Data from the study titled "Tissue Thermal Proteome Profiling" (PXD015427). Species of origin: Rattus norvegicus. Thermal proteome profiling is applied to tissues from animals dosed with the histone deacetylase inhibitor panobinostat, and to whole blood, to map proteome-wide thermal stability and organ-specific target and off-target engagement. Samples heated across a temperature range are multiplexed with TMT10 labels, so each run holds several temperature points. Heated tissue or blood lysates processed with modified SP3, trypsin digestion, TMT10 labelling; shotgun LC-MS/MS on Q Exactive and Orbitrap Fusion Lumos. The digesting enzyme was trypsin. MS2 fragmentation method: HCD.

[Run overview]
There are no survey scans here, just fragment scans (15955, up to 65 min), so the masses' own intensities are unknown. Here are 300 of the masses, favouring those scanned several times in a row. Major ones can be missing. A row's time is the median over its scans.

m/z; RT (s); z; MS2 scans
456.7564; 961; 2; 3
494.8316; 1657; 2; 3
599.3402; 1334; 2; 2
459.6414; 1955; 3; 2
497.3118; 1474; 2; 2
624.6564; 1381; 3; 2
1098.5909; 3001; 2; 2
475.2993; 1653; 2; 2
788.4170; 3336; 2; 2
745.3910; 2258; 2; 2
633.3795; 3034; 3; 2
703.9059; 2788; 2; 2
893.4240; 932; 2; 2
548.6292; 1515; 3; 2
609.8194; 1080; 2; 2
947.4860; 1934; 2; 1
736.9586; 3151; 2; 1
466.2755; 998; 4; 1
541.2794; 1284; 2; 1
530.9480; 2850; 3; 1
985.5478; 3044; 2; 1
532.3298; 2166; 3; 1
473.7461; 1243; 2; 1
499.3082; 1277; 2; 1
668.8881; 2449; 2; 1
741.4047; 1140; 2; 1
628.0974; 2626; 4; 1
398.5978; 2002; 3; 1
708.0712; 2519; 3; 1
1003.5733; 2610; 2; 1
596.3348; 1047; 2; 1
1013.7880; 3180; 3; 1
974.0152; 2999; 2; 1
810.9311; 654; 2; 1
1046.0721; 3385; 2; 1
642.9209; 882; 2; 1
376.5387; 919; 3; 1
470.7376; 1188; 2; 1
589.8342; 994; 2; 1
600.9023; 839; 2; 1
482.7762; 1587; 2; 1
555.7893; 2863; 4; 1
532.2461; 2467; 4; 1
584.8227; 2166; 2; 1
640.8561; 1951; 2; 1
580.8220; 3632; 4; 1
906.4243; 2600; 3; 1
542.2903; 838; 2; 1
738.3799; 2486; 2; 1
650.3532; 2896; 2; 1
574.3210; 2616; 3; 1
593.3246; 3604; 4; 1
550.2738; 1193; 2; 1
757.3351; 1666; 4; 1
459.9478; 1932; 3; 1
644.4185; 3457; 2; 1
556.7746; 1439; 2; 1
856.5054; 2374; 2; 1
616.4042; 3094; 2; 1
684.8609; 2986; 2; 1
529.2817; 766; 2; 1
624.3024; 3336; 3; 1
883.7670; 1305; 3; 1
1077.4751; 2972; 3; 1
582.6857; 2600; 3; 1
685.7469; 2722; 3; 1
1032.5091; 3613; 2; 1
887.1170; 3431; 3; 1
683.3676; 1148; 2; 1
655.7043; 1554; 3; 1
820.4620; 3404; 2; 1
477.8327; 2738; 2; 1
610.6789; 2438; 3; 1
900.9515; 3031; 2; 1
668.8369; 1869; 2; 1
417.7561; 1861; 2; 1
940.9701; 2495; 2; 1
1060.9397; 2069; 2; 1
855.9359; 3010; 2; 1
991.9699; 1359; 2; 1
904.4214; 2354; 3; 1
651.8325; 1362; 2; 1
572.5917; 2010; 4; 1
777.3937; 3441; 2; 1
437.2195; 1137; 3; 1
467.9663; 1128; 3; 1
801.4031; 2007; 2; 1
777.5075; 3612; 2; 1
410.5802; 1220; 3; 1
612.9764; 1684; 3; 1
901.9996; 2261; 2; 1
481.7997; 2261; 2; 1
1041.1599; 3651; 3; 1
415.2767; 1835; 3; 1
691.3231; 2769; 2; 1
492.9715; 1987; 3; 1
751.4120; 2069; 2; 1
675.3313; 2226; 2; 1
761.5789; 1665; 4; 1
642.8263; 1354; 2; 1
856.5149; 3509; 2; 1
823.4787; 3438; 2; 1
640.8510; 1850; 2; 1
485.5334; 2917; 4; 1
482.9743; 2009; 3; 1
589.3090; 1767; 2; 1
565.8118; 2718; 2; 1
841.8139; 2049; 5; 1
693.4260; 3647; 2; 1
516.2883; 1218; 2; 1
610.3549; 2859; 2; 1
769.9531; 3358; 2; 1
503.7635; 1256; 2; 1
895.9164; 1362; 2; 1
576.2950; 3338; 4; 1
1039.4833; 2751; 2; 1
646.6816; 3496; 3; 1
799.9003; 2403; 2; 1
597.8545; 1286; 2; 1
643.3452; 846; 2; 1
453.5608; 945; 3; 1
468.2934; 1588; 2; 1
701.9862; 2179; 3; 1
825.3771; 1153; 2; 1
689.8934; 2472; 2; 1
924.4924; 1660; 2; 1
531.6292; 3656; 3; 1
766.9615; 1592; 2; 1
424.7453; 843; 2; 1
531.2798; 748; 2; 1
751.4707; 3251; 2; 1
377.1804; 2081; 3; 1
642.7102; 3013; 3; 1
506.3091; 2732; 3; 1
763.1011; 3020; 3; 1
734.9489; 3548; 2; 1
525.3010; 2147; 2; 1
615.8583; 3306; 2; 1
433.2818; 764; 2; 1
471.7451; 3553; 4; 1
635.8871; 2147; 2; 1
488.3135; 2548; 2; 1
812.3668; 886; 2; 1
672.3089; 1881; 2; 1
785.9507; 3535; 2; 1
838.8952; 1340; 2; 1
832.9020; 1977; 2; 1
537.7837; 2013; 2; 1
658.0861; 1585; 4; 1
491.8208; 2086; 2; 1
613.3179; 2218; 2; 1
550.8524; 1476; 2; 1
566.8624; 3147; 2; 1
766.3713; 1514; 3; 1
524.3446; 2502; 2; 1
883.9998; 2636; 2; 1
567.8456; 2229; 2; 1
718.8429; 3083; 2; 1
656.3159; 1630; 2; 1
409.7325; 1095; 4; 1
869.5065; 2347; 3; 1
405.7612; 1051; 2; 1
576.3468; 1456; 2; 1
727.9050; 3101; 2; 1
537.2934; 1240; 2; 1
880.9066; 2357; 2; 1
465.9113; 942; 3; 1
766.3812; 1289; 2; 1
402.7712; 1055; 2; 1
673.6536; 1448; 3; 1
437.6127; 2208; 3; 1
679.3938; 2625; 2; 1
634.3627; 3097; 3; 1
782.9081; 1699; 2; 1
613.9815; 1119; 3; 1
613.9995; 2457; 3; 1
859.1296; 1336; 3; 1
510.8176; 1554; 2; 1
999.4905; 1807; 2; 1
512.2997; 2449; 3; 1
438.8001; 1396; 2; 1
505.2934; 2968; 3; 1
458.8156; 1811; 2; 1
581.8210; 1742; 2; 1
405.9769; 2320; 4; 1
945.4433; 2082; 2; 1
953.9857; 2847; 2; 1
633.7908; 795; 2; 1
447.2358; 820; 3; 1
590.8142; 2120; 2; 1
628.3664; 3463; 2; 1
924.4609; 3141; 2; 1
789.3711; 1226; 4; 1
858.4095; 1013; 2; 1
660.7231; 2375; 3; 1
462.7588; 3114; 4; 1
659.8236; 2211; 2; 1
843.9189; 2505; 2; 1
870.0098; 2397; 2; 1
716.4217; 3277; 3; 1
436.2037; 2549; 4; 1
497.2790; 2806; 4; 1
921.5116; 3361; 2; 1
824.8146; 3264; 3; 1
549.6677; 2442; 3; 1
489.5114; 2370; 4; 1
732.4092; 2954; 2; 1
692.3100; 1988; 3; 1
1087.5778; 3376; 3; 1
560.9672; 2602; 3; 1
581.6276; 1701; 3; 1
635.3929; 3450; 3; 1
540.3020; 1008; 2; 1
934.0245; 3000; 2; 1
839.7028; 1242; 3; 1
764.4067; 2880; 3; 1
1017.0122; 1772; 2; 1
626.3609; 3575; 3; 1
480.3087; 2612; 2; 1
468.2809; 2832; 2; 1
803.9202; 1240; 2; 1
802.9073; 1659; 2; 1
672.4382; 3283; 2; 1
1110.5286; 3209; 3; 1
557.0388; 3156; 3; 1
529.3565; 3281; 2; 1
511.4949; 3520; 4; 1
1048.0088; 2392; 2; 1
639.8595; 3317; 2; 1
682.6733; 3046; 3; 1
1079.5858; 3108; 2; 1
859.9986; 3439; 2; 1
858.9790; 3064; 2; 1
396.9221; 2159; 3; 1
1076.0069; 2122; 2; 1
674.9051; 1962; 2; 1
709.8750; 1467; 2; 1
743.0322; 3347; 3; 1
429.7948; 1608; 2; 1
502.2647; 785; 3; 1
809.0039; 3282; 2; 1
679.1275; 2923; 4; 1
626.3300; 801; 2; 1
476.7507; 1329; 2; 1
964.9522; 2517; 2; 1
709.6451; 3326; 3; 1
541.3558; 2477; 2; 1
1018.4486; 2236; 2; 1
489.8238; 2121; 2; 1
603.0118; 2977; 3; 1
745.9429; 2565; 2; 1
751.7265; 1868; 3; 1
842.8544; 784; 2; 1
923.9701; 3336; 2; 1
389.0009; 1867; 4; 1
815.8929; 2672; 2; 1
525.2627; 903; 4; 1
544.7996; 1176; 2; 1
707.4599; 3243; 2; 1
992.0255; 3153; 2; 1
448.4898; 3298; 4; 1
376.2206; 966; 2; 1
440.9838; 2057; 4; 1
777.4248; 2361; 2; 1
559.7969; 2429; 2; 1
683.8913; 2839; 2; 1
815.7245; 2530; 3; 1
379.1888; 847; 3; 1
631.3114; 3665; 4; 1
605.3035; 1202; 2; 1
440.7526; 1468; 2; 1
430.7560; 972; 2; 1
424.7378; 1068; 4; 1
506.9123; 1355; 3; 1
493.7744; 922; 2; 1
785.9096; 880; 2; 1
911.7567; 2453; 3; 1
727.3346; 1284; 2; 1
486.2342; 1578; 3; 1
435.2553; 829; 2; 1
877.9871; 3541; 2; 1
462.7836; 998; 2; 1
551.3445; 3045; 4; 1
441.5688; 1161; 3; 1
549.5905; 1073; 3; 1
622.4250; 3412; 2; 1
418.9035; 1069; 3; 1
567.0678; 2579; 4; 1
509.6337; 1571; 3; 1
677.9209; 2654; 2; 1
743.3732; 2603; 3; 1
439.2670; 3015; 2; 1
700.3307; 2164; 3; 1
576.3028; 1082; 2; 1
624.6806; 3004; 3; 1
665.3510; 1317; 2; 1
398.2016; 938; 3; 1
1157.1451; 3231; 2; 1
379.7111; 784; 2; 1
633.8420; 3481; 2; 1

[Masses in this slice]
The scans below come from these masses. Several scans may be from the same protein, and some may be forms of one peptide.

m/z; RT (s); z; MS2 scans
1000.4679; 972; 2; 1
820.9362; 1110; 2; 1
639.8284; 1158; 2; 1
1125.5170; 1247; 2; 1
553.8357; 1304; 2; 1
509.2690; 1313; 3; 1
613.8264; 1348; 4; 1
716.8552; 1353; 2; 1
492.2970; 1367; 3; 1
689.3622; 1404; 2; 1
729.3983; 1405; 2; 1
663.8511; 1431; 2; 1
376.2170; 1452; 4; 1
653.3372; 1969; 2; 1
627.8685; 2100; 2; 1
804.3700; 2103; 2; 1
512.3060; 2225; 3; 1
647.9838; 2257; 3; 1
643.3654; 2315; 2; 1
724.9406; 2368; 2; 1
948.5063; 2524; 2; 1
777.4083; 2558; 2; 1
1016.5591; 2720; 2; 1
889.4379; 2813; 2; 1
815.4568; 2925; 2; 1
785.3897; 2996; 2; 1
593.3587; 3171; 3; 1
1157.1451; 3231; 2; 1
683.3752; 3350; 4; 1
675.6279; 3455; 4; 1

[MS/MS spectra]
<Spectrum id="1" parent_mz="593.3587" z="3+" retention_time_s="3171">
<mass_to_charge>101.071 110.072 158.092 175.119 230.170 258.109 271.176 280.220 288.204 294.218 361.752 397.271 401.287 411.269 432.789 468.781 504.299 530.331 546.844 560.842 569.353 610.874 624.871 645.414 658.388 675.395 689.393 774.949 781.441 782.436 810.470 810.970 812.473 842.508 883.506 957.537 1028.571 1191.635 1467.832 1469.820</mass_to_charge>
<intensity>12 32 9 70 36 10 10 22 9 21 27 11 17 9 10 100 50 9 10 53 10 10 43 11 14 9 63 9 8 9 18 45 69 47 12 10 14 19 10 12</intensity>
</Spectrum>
What each peak is:
468.781 → b4 2+
175.119 → y1
689.393 → b8 2+
560.842 → b6 2+
504.299 → b5 2+
842.508 → y7
624.871 → b7 2+
230.170 → intact tag
294.218 → b1 2+
1191.635 → y10
401.287 → y3
658.388 → y5
1028.571 → y9
101.071 → Imm-Q
957.537 → y8
271.176 → y2-NH3
258.109 → int. QE
530.331 → y4
288.204 → y2
411.269 → b3 2+
158.092 → y1-NH3
Top candidate: [TMT6plex]-K[TMT6plex]YADALQEIIR [99%]

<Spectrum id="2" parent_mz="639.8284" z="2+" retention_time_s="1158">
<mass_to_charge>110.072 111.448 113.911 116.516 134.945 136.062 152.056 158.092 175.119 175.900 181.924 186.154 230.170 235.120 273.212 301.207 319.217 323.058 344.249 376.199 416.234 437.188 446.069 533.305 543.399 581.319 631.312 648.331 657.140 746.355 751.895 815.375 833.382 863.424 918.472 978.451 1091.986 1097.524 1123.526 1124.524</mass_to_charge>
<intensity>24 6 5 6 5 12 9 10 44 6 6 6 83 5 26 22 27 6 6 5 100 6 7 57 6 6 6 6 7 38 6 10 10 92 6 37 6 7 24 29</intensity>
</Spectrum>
What each peak is:
416.234 → b2
863.424 → y8
230.170 → intact tag
533.305 → y5
175.119 → y1
746.355 → b5
978.451 → y9
273.212 → a1
301.207 → b1
158.092 → y1-NH3
833.382 → b6
815.375 → b6-H2O
648.331 → y6
631.312 → precursor-NH3 2+
Top candidate: [TMT6plex]-AN[Deamidated]SQDSLASR [99%]

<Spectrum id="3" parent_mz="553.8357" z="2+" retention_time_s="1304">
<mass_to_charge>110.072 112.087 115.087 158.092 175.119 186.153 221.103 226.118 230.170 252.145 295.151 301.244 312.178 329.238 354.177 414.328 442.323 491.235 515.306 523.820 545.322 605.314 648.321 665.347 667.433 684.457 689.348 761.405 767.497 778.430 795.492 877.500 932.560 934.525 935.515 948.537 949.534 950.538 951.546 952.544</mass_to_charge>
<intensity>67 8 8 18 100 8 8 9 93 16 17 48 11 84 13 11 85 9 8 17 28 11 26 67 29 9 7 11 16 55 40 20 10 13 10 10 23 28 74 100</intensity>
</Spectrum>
What each peak is:
175.119 → y1
230.170 → intact tag
442.323 → b2
329.238 → b1
665.347 → y5
110.072 → Imm-H
778.430 → y6
301.244 → a1
795.492 → b5
667.433 → b4
545.322 → precursor-NH3 2+
648.321 → y5-NH3
158.092 → y1-NH3
295.151 → y2-NH3
767.497 → a5
354.177 → int. PQQ
761.405 → y6-NH3
312.178 → y2
414.328 → a2
932.560 → b6
491.235 → int. PQQH
226.118 → int. PQ
112.087 → Imm-R-NH3
Top candidate: [TMT6plex]-VLPQQHR [99%]

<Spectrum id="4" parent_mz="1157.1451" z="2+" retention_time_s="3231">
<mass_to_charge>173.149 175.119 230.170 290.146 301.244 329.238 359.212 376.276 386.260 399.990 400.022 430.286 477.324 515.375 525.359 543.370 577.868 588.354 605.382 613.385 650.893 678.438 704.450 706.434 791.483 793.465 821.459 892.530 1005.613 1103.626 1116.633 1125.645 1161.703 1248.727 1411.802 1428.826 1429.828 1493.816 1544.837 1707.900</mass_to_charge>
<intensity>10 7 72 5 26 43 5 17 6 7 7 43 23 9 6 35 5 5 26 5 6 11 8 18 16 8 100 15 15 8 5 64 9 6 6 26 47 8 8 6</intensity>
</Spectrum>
What each peak is:
821.459 → b5
230.170 → intact tag
329.238 → b1
430.286 → b2
543.370 → b3
605.382 → y3
1428.826 → y12-CH4SO
301.244 → a1
477.324 → y2
706.434 → b4
376.276 → y1
791.483 → y5
892.530 → y6
1005.613 → y7
678.438 → a4
1161.703 → y9
515.375 → a3
704.450 → y4
793.465 → a5
1248.727 → y10
525.359 → b3-H2O
588.354 → y3-NH3
Top candidate: [TMT6plex]-VTLYDPM[Oxidation]SGVLTSVQTK[TMT6plex] [99%]

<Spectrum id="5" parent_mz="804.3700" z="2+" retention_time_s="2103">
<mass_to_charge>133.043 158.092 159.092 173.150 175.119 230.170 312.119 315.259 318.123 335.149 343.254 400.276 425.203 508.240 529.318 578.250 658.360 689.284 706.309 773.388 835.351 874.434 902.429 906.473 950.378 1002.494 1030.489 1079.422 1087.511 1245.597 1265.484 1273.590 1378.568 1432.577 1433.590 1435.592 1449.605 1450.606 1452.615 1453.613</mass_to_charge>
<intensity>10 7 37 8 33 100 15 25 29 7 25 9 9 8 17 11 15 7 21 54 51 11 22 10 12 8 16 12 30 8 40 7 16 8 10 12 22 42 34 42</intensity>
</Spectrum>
What each peak is:
230.170 → intact tag
773.388 → b5
835.351 → y6
1265.484 → y10
159.092 → Imm-W
175.119 → y1
1087.511 → b8
318.123 → y2-NH3
315.259 → a1
343.254 → b1
902.429 → b6
706.309 → y5
529.318 → b3
1030.489 → b7
658.360 → b4
950.378 → y7
1079.422 → y8
874.434 → a6
578.250 → y4
133.043 → Imm-C(cam)
400.276 → b2
1002.494 → a7
1245.597 → a9
1273.590 → b9
335.149 → y2
158.092 → y1-NH3
689.284 → y5-NH3
Top candidate: [TMT6plex]-LGEEDEQGWC[Carbamidomethyl]R [99%]

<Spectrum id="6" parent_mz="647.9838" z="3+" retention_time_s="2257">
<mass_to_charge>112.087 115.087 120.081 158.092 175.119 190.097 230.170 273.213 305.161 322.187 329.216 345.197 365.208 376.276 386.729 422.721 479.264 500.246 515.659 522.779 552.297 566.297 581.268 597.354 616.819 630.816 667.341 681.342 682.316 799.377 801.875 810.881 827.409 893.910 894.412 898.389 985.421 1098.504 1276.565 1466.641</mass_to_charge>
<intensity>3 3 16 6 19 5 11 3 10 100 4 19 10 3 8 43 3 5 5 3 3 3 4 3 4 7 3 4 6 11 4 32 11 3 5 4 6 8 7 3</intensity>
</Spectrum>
What each peak is:
322.187 → y2
422.721 → b5 2+
810.881 → b13 2+
175.119 → y1
345.197 → b1
120.081 → Imm-F
827.409 → b5-NH3
799.377 → y14 2+
230.170 → intact tag
365.208 → b4 2+
305.161 → y2-NH3
1098.504 → y10
630.816 → b9 2+
985.421 → y9
158.092 → y1-NH3
682.316 → y6
500.246 → int. LRDD
898.389 → y8
681.342 → b10 2+
801.875 → b13-H2O 2+
581.268 → y5
1466.641 → y13-H2O
566.297 → b8 2+
479.264 → b6 2+
522.779 → b7 2+
597.354 → b3-NH3
112.087 → Imm-R-NH3
Top candidate: [TMT6plex]-N[Deamidated]LRDDISSETSGDFR [99%]

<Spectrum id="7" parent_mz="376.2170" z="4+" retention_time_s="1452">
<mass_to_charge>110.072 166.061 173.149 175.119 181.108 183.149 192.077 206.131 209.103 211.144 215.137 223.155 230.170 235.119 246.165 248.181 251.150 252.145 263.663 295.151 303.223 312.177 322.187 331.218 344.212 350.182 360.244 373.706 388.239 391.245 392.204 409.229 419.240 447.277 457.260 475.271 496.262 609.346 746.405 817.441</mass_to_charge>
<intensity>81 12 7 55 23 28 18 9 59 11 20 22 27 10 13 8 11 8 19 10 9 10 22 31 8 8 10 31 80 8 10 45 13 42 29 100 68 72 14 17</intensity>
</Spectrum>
What each peak is:
475.271 → b3
110.072 → Imm-H
388.239 → b2
609.346 → y5
496.262 → y4
209.103 → int. AH
175.119 → y1
409.229 → y3
447.277 → a3
331.218 → b1
373.706 → y6 2+
457.260 → b3-H2O
183.149 → int. PI-CO
230.170 → intact tag
181.108 → int. AH-CO
322.187 → int. IAH
223.155 → int. HI-CO
817.441 → y7
746.405 → y6
419.240 → int. PIAH
251.150 → int. HI
211.144 → int. PI
235.119 → int. PH
312.177 → y2
360.244 → a2
392.204 → y3-NH3
295.151 → y2-NH3
303.223 → a1
Top candidate: [TMT6plex]-TGSPIAHISPHR [99%]

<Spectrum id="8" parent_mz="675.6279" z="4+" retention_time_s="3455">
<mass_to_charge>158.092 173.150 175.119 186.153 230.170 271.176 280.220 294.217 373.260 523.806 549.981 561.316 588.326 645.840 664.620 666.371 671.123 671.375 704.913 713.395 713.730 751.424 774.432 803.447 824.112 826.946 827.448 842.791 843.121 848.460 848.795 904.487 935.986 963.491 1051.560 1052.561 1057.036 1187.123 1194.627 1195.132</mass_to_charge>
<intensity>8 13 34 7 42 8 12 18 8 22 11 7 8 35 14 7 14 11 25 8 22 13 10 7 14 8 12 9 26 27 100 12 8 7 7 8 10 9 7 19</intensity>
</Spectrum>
What each peak is:
230.170 → intact tag
645.840 → b7 2+
175.119 → y1
704.913 → y9 2+
523.806 → b5 2+
713.730 → b12 3+ 13C
294.217 → b1 2+
671.123 → precursor-NH3 4+
904.487 → y7
827.448 → y11 2+ 13C
671.375 → precursor-NH3 4+ 13C
549.981 → b8 3+
713.395 → b12 3+
158.092 → y1-NH3
1052.561 → y8 13C
826.946 → y11 2+
588.326 → b6 2+
271.176 → y2-NH3
1051.560 → y8
561.316 → y4
963.491 → y14 2+
803.447 → y6
Top candidate: [TMT6plex]-K[TMT6plex]WGTDEDK[TMT6plex]FTEILC[Carbamidomethyl]LR at M+1 [99%]

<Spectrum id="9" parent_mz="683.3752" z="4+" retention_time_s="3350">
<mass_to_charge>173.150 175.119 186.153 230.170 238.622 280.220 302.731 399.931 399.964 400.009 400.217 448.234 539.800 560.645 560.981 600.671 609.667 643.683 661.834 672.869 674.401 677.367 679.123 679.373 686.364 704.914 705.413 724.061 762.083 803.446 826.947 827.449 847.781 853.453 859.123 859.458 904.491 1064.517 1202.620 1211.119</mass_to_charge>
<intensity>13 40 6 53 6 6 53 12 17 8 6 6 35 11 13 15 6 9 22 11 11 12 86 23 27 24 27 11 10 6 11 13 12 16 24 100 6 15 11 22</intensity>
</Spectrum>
What each peak is:
679.123 → precursor-NH3 4+
230.170 → intact tag
175.119 → y1
539.800 → b5 2+
705.413 → y9 2+ 13C
686.364 → b11 3+
704.914 → y9 2+
679.373 → precursor-NH3 4+ 13C
661.834 → b7 2+
560.981 → b8 3+ 13C
827.449 → y11 2+ 13C
724.061 → b12 3+
674.401 → y5
560.645 → b8 3+
826.947 → y11 2+
448.234 → y3
904.491 → y7
803.446 → y6
609.667 → b9 3+
Top candidate: [TMT6plex]-K[TMT6plex]W[Dioxidation]GTDEDK[TMT6plex]FTEILC[Carbamidomethyl]LR [85%] or something else [15%]

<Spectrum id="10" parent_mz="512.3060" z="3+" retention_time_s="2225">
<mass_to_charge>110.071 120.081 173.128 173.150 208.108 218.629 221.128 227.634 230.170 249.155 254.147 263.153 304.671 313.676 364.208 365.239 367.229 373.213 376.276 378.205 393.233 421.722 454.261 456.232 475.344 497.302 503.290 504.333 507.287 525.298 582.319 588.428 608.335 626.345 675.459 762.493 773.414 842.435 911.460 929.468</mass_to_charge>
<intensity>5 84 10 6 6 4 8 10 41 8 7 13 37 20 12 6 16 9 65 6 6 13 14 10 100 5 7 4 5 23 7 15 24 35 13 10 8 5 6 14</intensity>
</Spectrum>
What each peak is:
475.344 → y2
120.081 → Imm-F
376.276 → y1
230.170 → intact tag
304.671 → b4-H2O 2+
626.345 → b4
608.335 → b4-H2O
525.298 → b3
313.676 → b4 2+
367.229 → b1
588.428 → y3
454.261 → b2
929.468 → b7-H2O
263.153 → b3 2+
675.459 → y4
421.722 → b6-H2O 2+
762.493 → y5
227.634 → b2 2+
773.414 → b5
254.147 → b3-H2O 2+
378.205 → b5-H2O 2+
507.287 → b3-H2O
842.435 → b6-H2O
497.302 → a3
110.071 → Imm-H
218.629 → b2-H2O 2+
Top candidate: [TMT6plex]-HSATFSSIVK[TMT6plex] [99%]

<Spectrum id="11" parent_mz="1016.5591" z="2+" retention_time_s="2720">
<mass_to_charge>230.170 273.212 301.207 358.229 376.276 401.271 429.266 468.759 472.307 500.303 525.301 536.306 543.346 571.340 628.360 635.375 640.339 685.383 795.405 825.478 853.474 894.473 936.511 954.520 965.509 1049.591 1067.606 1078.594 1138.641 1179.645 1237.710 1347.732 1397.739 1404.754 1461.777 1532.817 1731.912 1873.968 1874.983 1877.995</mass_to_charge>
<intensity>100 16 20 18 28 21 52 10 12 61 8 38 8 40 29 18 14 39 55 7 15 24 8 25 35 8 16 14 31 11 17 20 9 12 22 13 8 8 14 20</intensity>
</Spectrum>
What each peak is:
230.170 → intact tag
500.303 → b4
795.405 → y4
429.266 → b3
571.340 → b5
685.383 → b7
536.306 → y2
965.509 → y6
1138.641 → b12
628.360 → b6
376.276 → y1
954.520 → b10
894.473 → y5
1461.777 → y12
401.271 → a3
301.207 → b1
1347.732 → y10
635.375 → y3
358.229 → b2
1237.710 → b13
273.212 → a1
1067.606 → b11
853.474 → b9
1078.594 → y7
1532.817 → y13
472.307 → a4
1404.754 → y11
1179.645 → y8
1397.739 → b14
1049.591 → b11-H2O
936.511 → b10-H2O
543.346 → a5
1731.912 → y16
825.478 → a9
Top candidate: [TMT6plex]-AGAAAGGPATLAVC[Carbamidomethyl]VC[Carbamidomethyl]K[TMT6plex] [99%]

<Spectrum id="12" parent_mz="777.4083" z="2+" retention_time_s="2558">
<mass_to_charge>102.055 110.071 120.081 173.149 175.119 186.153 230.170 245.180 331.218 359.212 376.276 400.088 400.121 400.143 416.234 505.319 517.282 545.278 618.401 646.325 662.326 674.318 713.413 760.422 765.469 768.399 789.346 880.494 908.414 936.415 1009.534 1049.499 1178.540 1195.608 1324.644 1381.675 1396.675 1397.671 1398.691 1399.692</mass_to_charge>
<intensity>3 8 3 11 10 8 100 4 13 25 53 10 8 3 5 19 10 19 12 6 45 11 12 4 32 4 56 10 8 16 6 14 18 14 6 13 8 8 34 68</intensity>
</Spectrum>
What each peak is:
230.170 → intact tag
789.346 → b5
376.276 → y1
765.469 → y4
359.212 → b1
505.319 → y2
545.278 → b3
1178.540 → b8
936.415 → b6
1195.608 → y8
1049.499 → b7
331.218 → a1
618.401 → y3
674.318 → b4
517.282 → a3
880.494 → y5
908.414 → a6
1009.534 → y6
646.325 → a4
416.234 → b2
768.399 → precursor-H2O 2+
120.081 → Imm-F
102.055 → Imm-E
Top candidate: [TMT6plex]-EGEEDFLEK[TMT6plex] [99%]

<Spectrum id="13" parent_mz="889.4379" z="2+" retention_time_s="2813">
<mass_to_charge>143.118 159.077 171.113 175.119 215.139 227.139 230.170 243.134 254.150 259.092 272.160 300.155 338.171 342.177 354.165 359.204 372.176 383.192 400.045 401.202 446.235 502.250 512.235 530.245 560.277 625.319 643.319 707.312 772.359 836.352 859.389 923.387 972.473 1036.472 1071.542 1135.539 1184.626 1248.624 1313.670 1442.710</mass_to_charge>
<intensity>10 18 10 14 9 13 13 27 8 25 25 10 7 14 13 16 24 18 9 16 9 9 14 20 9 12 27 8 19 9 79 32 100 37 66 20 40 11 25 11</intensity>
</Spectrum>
What each peak is:
972.473 → y9-CH4SO
859.389 → y8-CH4SO
1071.542 → y10-CH4SO
1184.626 → y11-CH4SO
1036.472 → y9
923.387 → y8
243.134 → int. LE
643.319 → y6-CH4SO
272.160 → b3
259.092 → int. EE
1313.670 → y12-CH4SO
372.176 → int. LEE
530.245 → b5
1135.539 → y10
772.359 → y7-CH4SO
159.077 → b2
383.192 → b4-H2O
359.204 → y3
401.202 → b4
175.119 → y1
512.235 → b5-H2O
342.177 → y3-NH3
354.165 → int. LEE-H2O
625.319 → b6-H2O
1442.710 → y13-CH4SO
1248.624 → y11
171.113 → int. GL
143.118 → int. GL-CO
300.155 → int. GLE
560.277 → y5
215.139 → int. LE-CO
446.235 → y4
836.352 → y7
502.250 → a5
254.150 → b3-H2O
707.312 → y6
Top candidate: TGLEELVLSEM[Oxidation]NSPSR [99%]

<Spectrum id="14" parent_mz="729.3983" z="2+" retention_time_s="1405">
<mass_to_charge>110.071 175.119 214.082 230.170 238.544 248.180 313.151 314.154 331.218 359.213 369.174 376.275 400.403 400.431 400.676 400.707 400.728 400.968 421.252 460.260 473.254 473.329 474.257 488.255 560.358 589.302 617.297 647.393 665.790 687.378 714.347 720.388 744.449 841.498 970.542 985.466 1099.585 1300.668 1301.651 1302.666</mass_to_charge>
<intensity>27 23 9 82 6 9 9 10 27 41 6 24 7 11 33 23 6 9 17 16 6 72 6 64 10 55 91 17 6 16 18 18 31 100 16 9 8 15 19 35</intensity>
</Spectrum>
What each peak is:
841.498 → y6
617.297 → b3
230.170 → intact tag
473.329 → y2
488.255 → b2
589.302 → a3
359.213 → b1
744.449 → y5
331.218 → a1
376.275 → y1
714.347 → b4
720.388 → precursor-H2O 2+
647.393 → y4
421.252 → y6 2+
970.542 → y7
460.260 → a2
560.358 → y3
985.466 → b7
1099.585 → y8
369.174 → int. PPSS
Top candidate: [TMT6plex]-EEEPPSSPK[TMT6plex] [99%]

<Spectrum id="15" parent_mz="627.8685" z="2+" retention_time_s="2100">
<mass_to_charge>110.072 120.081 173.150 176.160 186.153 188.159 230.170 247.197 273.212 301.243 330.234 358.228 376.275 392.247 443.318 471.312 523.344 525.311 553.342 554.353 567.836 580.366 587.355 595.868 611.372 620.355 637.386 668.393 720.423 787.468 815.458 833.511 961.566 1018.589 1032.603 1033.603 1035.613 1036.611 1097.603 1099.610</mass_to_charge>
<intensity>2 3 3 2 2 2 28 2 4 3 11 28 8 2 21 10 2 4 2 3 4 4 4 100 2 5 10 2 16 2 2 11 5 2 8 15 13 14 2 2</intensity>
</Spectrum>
What each peak is:
595.868 → precursor-CH4SO 2+
358.228 → b1
230.170 → intact tag
443.318 → a2
720.423 → y5-CH4SO
833.511 → y6-CH4SO
330.234 → a1
471.312 → b2
637.386 → y4
376.275 → y1
620.355 → y4-NH3
580.366 → y3
554.353 → b3-CH4SO
120.081 → Imm-F
523.344 → y2
815.458 → b6-CH4SO
668.393 → b5-CH4SO
611.372 → b4-CH4SO
Top candidate: [TMT6plex]-QIM[Oxidation]GGFK[TMT6plex] [99%]

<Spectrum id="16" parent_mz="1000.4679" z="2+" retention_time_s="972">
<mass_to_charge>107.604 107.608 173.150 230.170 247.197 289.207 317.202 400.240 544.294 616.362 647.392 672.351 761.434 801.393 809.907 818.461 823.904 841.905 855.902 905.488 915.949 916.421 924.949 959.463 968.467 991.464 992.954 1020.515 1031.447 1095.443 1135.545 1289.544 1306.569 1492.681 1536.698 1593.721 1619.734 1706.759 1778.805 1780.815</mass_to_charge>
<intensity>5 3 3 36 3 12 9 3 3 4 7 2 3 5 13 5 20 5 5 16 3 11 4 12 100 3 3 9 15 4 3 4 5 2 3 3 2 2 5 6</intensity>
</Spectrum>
What each peak is:
968.467 → precursor-CH4SO 2+
230.170 → intact tag
905.488 → y7
1031.447 → b8-CH4SO
289.207 → a1
916.421 → b7-CH4SO
1020.515 → y8
317.202 → b1
647.392 → y4
801.393 → b6-CH4SO
855.902 → b12 2+
818.461 → y6
1289.544 → b11-CH4SO
1095.443 → b8
616.362 → int. SGNK[TMT6plex]
1536.698 → y13
400.240 → b2-CH4SO
544.294 → b4-CH4SO
991.464 → precursor-H2O 2+
1135.545 → y9
761.434 → y5
672.351 → b5-CH4SO
1619.734 → y14-CH4SO
Top candidate: [TMT6plex]-SM[Oxidation]GSQEDDSGNK[TMT6plex]PSS [99%]

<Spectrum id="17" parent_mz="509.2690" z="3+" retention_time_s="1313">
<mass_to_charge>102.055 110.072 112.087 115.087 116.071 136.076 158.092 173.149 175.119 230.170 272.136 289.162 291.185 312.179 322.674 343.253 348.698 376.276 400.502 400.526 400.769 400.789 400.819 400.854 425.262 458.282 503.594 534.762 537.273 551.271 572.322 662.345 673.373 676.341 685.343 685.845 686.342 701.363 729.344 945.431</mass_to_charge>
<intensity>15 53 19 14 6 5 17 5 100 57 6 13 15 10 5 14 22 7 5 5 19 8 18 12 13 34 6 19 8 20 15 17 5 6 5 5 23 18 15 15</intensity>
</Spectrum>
What each peak is:
175.119 → y1
230.170 → intact tag
110.072 → Imm-H
458.282 → b2
348.698 → y5 2+
551.271 → b7 2+
534.762 → y8 2+
112.087 → Imm-R-NH3
701.363 → b4
158.092 → y1-NH3
945.431 → b6
291.185 → y4 2+
102.055 → Imm-E
572.322 → b3
343.253 → b1
425.262 → y3
312.179 → y2
503.594 → precursor-NH3 3+
272.136 → int. DR
676.341 → b9 2+
673.373 → a4
Top candidate: [TMT6plex]-LDNEEDRLHR [99%]

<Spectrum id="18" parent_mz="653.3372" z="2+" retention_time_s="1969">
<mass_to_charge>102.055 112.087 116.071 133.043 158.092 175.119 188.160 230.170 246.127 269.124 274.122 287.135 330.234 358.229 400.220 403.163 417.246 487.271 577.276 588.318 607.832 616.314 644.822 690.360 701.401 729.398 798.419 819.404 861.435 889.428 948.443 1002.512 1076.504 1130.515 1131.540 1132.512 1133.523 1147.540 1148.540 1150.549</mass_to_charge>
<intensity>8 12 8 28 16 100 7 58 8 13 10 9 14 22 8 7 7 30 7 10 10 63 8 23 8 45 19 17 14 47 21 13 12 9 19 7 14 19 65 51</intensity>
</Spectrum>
What each peak is:
175.119 → y1
616.314 → b3
230.170 → intact tag
889.428 → b5
729.398 → b4
487.271 → b2
133.043 → Imm-C(cam)
690.360 → y5
358.229 → b1
948.443 → y7
819.404 → y6
158.092 → y1-NH3
330.234 → a1
861.435 → a5
1002.512 → b6
112.087 → Imm-R-NH3
588.318 → a3
274.122 → int. LC[Carbamidomethyl]
287.135 → y2-NH3
644.822 → precursor-NH3 2+
701.401 → a4
246.127 → int. LC[Carbamidomethyl]-CO
102.055 → Imm-E
400.220 → y3-NH3
417.246 → y3
577.276 → y4
403.163 → int. ELC[Carbamidomethyl]
Top candidate: [TMT6plex]-QEELC[Carbamidomethyl]LER [99%]

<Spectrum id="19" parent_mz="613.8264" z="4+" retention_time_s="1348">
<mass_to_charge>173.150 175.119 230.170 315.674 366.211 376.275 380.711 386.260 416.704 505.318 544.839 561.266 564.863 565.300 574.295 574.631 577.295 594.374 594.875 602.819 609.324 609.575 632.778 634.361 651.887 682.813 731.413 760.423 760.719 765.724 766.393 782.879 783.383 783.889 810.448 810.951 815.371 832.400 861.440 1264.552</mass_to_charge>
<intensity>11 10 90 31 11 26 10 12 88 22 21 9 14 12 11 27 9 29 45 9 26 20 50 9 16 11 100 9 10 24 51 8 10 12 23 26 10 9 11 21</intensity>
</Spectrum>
What each peak is:
731.413 → y4
230.170 → intact tag
416.704 → b5 2+
632.778 → b9 2+
594.875 → y6 2+ 13C
315.674 → b3 2+
594.374 → y6 2+
574.631 → b11 3+ 13C
609.324 → precursor-NH3 4+
376.275 → y1
810.951 → y10 2+ 13C
810.448 → y10 2+
505.318 → y2
1264.552 → b9
544.839 → y5 2+
609.575 → precursor-NH3 4+ 13C
651.887 → y7 2+
574.295 → b11 3+
366.211 → y4 2+
815.371 → b5-NH3
832.400 → b5
634.361 → y3
Top candidate: [TMT6plex]-ERDSDTSEDVK[TMT6plex]PEEK[TMT6plex] at M+1 [99%]

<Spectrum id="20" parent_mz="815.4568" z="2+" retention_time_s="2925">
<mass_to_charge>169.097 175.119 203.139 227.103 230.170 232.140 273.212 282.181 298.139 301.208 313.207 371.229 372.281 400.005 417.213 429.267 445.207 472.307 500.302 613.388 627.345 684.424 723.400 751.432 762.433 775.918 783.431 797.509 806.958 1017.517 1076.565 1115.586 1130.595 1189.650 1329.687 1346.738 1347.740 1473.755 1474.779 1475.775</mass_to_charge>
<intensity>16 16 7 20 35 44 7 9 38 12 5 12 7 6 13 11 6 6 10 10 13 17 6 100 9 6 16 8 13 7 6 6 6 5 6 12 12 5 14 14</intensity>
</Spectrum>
What each peak is:
232.140 → y2
230.170 → intact tag
684.424 → b5
175.119 → y1
301.208 → b1
429.267 → b2
613.388 → b4
500.302 → b3
797.509 → b6
1017.517 → y10
273.212 → a1
1329.687 → y13
1130.595 → y11
472.307 → a3
Top candidate: [TMT6plex]-AQAIAIGQAMVDGR [90%]

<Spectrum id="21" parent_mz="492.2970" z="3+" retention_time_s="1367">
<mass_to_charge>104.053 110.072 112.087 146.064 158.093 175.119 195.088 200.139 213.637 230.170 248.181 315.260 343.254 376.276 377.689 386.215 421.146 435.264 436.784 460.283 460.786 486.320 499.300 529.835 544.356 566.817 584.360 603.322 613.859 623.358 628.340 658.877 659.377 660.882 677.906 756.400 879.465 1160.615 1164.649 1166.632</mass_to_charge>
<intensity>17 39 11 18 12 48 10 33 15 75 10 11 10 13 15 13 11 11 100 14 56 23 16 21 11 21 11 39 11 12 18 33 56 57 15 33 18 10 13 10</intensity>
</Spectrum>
What each peak is:
436.784 → b4 2+
230.170 → intact tag
175.119 → y1
603.322 → y5
486.320 → b5 2+
566.817 → y8 2+
529.835 → b6 2+
158.093 → y1-NH3
112.087 → Imm-R-NH3
315.260 → a1
343.254 → b1
Top candidate: [TMT6plex]-IK[TMT6plex]GDVSNQR [98%]

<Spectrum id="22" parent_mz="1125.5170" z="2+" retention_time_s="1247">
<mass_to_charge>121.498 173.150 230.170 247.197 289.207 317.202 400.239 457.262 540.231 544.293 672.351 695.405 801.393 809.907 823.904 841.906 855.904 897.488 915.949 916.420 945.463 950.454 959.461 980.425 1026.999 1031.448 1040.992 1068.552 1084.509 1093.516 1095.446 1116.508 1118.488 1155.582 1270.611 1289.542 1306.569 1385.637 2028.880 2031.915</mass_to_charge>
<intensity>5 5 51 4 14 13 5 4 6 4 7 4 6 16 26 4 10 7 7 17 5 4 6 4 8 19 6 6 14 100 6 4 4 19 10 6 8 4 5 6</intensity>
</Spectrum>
Against scan 16, this peptide measures about 250.10 Da heavier. Shared peaks include that scan's b1, b8 and b12 2+. Moved by the same mass: scan 16's y4 to 897.488 (y6 here), y6 to 1068.552 (y8 here), y7 to 1155.582 (y9 here), y8 to 1270.611 (y10 here), y9 to 1385.637 (y11 here).
What each peak is:
1093.516 → precursor-CH4SO 2+
230.170 → intact tag
1031.448 → b8-CH4SO
1155.582 → y9
916.420 → b7-CH4SO
289.207 → a1
317.202 → b1
855.904 → b12 2+
1270.611 → y10
897.488 → y6
672.351 → b5-CH4SO
540.231 → y5
1289.542 → b11-CH4SO
1095.446 → b8
1068.552 → y8
801.393 → b6-CH4SO
400.239 → b2-CH4SO
1385.637 → y11
1116.508 → precursor-H2O 2+
544.293 → b4-CH4SO
457.262 → b3-CH4SO
980.425 → b7
Top candidate: [TMT6plex]-SM[Oxidation]GSQEDDSGNK[TMT6plex]PSSYS [90%]

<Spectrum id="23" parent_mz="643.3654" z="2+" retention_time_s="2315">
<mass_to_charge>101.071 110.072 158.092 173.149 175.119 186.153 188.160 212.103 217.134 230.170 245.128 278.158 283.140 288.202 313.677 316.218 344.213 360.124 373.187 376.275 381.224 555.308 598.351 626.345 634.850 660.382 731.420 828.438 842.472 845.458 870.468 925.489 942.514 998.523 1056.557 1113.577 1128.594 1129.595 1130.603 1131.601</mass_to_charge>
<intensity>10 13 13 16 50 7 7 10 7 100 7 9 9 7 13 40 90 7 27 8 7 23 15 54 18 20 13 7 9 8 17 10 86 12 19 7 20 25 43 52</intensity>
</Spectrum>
What each peak is:
230.170 → intact tag
344.213 → b1
942.514 → y8
626.345 → b4
175.119 → y1
316.218 → a1
373.187 → int. PFQ
555.308 → b3
660.382 → y5
634.850 → precursor-NH3 2+
870.468 → b6
598.351 → a4
731.420 → y6
158.092 → y1-NH3
998.523 → b7
212.103 → int. PN
101.071 → Imm-Q
925.489 → y8-NH3
283.140 → int. PNA
842.472 → a6
845.458 → y7
217.134 → int. PF-CO
288.202 → y2
245.128 → int. PF
828.438 → y7-NH3
Top candidate: [TMT6plex]-NPNAPFQIR [99%]

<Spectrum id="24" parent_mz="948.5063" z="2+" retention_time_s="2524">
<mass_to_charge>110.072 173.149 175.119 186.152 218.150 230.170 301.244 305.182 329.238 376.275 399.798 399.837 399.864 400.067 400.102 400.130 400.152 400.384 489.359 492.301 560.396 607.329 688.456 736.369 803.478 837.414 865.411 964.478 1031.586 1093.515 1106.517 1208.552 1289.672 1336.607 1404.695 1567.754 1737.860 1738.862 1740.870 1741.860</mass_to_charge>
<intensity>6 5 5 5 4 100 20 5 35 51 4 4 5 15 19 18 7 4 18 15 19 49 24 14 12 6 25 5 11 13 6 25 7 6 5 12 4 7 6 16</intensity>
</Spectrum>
What each peak is:
230.170 → intact tag
376.275 → y1
607.329 → b3
329.238 → b1
865.411 → b5
1208.552 → b8
688.456 → y4
301.244 → a1
560.396 → y3
489.359 → y2
492.301 → b2
736.369 → b4
1093.515 → b7
803.478 → y5
1567.754 → y11
1031.586 → y7
1289.672 → y9
837.414 → a5
1336.607 → b9
964.478 → b6
1404.695 → y10
Top candidate: [TMT6plex]-VYDEEVEDQALK[TMT6plex] [99%]

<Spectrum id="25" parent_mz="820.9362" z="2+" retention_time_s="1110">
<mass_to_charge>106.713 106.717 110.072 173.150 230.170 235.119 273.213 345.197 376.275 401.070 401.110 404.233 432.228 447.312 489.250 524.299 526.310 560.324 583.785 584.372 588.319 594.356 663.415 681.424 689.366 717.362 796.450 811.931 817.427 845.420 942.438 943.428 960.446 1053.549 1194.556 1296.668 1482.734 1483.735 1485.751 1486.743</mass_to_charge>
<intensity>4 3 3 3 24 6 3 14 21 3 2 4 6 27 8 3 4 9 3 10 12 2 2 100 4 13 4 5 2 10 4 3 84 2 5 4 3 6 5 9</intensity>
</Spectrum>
What each peak is:
681.424 → y4
960.446 → b7
447.312 → y2
230.170 → intact tag
376.275 → y1
345.197 → b1
717.362 → b5
588.319 → b4
584.372 → y3
845.420 → b6
560.324 → a4
489.250 → b3
235.119 → int. PH
432.228 → b2
811.931 → precursor-H2O 2+
1194.556 → b9
404.233 → a2
689.366 → a5
942.438 → b7-H2O
1296.668 → y10
796.450 → y5
110.072 → Imm-H
943.428 → b7-NH3
663.415 → y4-H2O
817.427 → a6
1053.549 → y7
Top candidate: [TMT6plex]-DSGVEQDPHAK[TMT6plex] [99%]

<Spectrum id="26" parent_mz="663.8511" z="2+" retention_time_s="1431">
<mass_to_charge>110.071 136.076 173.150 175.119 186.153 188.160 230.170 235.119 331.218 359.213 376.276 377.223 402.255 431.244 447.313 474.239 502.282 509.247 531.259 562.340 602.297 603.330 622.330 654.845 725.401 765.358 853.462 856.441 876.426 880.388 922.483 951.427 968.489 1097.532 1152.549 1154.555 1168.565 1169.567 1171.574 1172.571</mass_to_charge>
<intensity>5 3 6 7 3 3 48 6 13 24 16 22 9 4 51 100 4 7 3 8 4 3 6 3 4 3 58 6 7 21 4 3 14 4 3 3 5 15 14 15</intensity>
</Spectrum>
What each peak is:
474.239 → b2
853.462 → y6
447.313 → y2
230.170 → intact tag
359.213 → b1
880.388 → b6
376.276 → y1
968.489 → y7
331.218 → a1
562.340 → y3
725.401 → y4
602.297 → b4
654.845 → precursor-H2O 2+
136.076 → Imm-Y
765.358 → b5
951.427 → b7
531.259 → b3
Top candidate: [TMT6plex]-EN[Deamidated]GAYDAK[TMT6plex] [99%]

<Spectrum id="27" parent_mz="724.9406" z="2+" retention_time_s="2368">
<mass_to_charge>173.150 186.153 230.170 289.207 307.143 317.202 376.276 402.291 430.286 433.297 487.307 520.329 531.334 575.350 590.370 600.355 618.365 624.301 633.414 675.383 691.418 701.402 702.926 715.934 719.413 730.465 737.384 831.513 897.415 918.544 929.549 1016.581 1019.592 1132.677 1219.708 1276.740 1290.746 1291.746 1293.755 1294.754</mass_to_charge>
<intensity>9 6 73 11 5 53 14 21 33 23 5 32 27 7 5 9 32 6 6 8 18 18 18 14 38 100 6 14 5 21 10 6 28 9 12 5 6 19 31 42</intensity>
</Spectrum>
What each peak is:
730.465 → y5
230.170 → intact tag
317.202 → b1
719.413 → b5
430.286 → b2
520.329 → y3
618.365 → b4
1019.592 → y8
531.334 → b3
433.297 → y2
918.544 → y7
402.291 → a2
701.402 → b5-H2O
691.418 → a5
831.513 → y6
376.276 → y1
715.934 → precursor-H2O 2+
289.207 → a1
929.549 → b7
600.355 → b4-H2O
1132.677 → y9
1016.581 → b8
633.414 → y4
590.370 → a4
Top candidate: [TMT6plex]-SITSTPLSGK[TMT6plex] [99%]

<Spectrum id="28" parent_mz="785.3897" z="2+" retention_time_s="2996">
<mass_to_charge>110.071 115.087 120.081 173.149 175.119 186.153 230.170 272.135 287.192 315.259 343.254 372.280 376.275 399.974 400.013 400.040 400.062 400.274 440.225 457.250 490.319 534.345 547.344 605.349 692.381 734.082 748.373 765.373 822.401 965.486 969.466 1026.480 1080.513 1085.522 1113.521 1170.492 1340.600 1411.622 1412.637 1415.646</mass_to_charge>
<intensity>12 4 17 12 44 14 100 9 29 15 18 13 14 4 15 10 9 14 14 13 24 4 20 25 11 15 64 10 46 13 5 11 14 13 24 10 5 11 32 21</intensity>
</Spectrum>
What each peak is:
230.170 → intact tag
748.373 → y7
822.401 → b5
175.119 → y1
287.192 → b1
1113.521 → b8
547.344 → b3
120.081 → Imm-F
400.274 → b2
440.225 → y4-NH3
457.250 → y4
372.280 → a2
1085.522 → a8
1026.480 → b7
1170.492 → y10
272.135 → y2-NH3
969.466 → b6
Top candidate: [TMT6plex]-GLFC[Carbamidomethyl]DFGSPANR [99%]

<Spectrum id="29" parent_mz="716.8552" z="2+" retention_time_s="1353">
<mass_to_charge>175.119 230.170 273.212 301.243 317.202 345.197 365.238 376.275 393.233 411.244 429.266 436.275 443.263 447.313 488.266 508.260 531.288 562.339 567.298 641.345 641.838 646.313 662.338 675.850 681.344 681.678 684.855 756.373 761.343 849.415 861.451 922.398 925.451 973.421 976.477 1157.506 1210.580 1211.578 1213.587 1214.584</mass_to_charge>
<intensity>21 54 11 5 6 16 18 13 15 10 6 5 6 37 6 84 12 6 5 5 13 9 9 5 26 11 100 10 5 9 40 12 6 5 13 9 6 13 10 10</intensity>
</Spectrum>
What each peak is:
684.855 → precursor-CH4SO 2+
508.260 → b2
230.170 → intact tag
861.451 → y6-CH4SO
447.313 → y2
365.238 → a1
393.233 → b1
976.477 → y7-CH4SO
376.275 → y1
922.398 → b6-CH4SO
562.339 → y3
925.451 → y6
567.298 → a3
Top candidate: [TMT6plex]-YN[Deamidated]SM[Oxidation]EDAK[TMT6plex] [99%]

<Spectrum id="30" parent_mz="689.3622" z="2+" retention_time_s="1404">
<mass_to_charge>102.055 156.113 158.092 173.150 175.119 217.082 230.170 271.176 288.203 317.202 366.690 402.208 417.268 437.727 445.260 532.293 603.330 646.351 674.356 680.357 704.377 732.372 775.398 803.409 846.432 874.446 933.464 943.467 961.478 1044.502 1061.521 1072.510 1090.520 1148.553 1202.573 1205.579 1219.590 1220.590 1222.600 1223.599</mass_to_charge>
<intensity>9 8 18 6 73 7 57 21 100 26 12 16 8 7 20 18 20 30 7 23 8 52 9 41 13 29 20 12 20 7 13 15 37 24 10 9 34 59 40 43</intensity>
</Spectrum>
What each peak is:
288.203 → y2
175.119 → y1
230.170 → intact tag
732.372 → b5
803.409 → b6
1090.520 → b9
646.351 → y6
874.446 → b7
317.202 → b1
680.357 → precursor-H2O 2+
271.176 → y2-NH3
603.330 → b4
961.478 → b8
933.464 → y9
445.260 → b2
158.092 → y1-NH3
532.293 → b3
1072.510 → b9-H2O
1061.521 → y10
846.432 → y8
943.467 → b8-H2O
102.055 → Imm-E
775.398 → y7
704.377 → a5
417.268 → a2
1044.502 → y10-NH3
217.082 → int. SE
Top candidate: [TMT6plex]-SQSAEAASELR [99%]

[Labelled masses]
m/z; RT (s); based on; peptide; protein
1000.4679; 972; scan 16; [TMT6plex]-SM[Oxidation]GSQEDDSGNK[TMT6plex]PSS; Cops3
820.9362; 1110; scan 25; [TMT6plex]-DSGVEQDPHAK[TMT6plex]; Txndc5
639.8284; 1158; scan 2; [TMT6plex]-AN[Deamidated]SQDSLASR; Map1s
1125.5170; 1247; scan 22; [TMT6plex]-SM[Oxidation]GSQEDDSGNK[TMT6plex]PSSYS; Cops3
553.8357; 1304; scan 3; [TMT6plex]-VLPQQHR; Nedd4
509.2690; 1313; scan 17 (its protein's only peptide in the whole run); [TMT6plex]-LDNEEDRLHR; Grk3 (rests on one peptide)
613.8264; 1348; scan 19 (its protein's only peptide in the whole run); [TMT6plex]-ERDSDTSEDVK[TMT6plex]PEEK[TMT6plex] at M+1; Smarcc1 (rests on one peptide)
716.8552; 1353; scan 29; [TMT6plex]-YN[Deamidated]SM[Oxidation]EDAK[TMT6plex]; Txndc5
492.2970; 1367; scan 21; [TMT6plex]-IK[TMT6plex]GDVSNQR; Washc2
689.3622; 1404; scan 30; [TMT6plex]-SQSAEAASELR; a variant or close relative of Washc2
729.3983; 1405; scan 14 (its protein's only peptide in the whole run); [TMT6plex]-EEEPPSSPK[TMT6plex]; Bcl2l14 (rests on one peptide)
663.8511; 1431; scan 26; [TMT6plex]-EN[Deamidated]GAYDAK[TMT6plex]; Cops3
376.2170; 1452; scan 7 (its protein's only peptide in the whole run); [TMT6plex]-TGSPIAHISPHR; Map4k1 (rests on one peptide)
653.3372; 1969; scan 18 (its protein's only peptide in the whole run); [TMT6plex]-QEELC[Carbamidomethyl]LER; Rbp4 (rests on one peptide)
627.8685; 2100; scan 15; [TMT6plex]-QIM[Oxidation]GGFK[TMT6plex]; Pacsin1
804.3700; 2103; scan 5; [TMT6plex]-LGEEDEQGWC[Carbamidomethyl]R; Pacsin1
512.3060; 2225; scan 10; [TMT6plex]-HSATFSSIVK[TMT6plex]; Map1s
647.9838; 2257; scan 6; [TMT6plex]-N[Deamidated]LRDDISSETSGDFR; Anxa3
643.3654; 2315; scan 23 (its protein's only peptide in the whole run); [TMT6plex]-NPNAPFQIR; Supt7l (rests on one peptide)
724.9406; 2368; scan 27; [TMT6plex]-SITSTPLSGK[TMT6plex]; Rai14
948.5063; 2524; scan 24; [TMT6plex]-VYDEEVEDQALK[TMT6plex]; Washc2
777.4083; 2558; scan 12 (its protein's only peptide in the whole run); [TMT6plex]-EGEEDFLEK[TMT6plex]; Mtr (rests on one peptide)
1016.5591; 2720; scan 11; [TMT6plex]-AGAAAGGPATLAVC[Carbamidomethyl]VC[Carbamidomethyl]K[TMT6plex]; Igfbp7
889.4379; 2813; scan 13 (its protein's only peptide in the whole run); TGLEELVLSEM[Oxidation]NSPSR; Gripap1 (rests on one peptide)
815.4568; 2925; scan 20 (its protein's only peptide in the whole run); [TMT6plex]-AQAIAIGQAMVDGR; Pikfyve (rests on one peptide)
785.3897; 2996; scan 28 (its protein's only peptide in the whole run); [TMT6plex]-GLFC[Carbamidomethyl]DFGSPANR; Ccn2 (rests on one peptide)
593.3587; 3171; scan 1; [TMT6plex]-K[TMT6plex]YADALQEIIR; Sqor
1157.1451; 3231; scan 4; [TMT6plex]-VTLYDPM[Oxidation]SGVLTSVQTK[TMT6plex]; Nedd4
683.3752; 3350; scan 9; [TMT6plex]-K[TMT6plex]W[Dioxidation]GTDEDK[TMT6plex]FTEILC[Carbamidomethyl]LR; Anxa3
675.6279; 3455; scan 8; [TMT6plex]-K[TMT6plex]WGTDEDK[TMT6plex]FTEILC[Carbamidomethyl]LR at M+1; Anxa3

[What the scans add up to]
- Scans 2 and 10: 2 peptides of Microtubule-associated protein 1S (Map1s, P0C5W1). These scans cover residues 67-76 and 460-469 of its 972 residues.
- Scans 3 and 4: 2 peptides of E3 ubiquitin-protein ligase NEDD4 (Nedd4, Q62940). These scans cover residues 102-118 and 136-142 of its 887 residues.
- Scans 5 and 15: 2 peptides of Protein kinase C and casein kinase substrate in neurons protein 1 (Pacsin1, Q9Z0W5). These scans cover residues 121-127 and 412-422 of its 441 residues.
- Scans 6, 8 and 9: 2 peptides of Annexin A3 (Anxa3, P14669). These scans cover residues 140-154 and 190-205 of its 324 residues.
- Scans 16, 22 and 26: 3 peptides of COP9 signalosome complex subunit 3 (Cops3, Q68FW9). These scans cover residues 172-179 and 407-423 of its 423 residues.
- Scans 21, 24 and 30: 3 peptides of WASH complex subunit 2 (Washc2, Q80X08) or of its close relatives.
- Scans 25 and 29: 2 peptides of protein disulfide-isomerase (Txndc5, A0ABK0M279). These scans cover residues 54-64 and 107-114 of its 432 residues.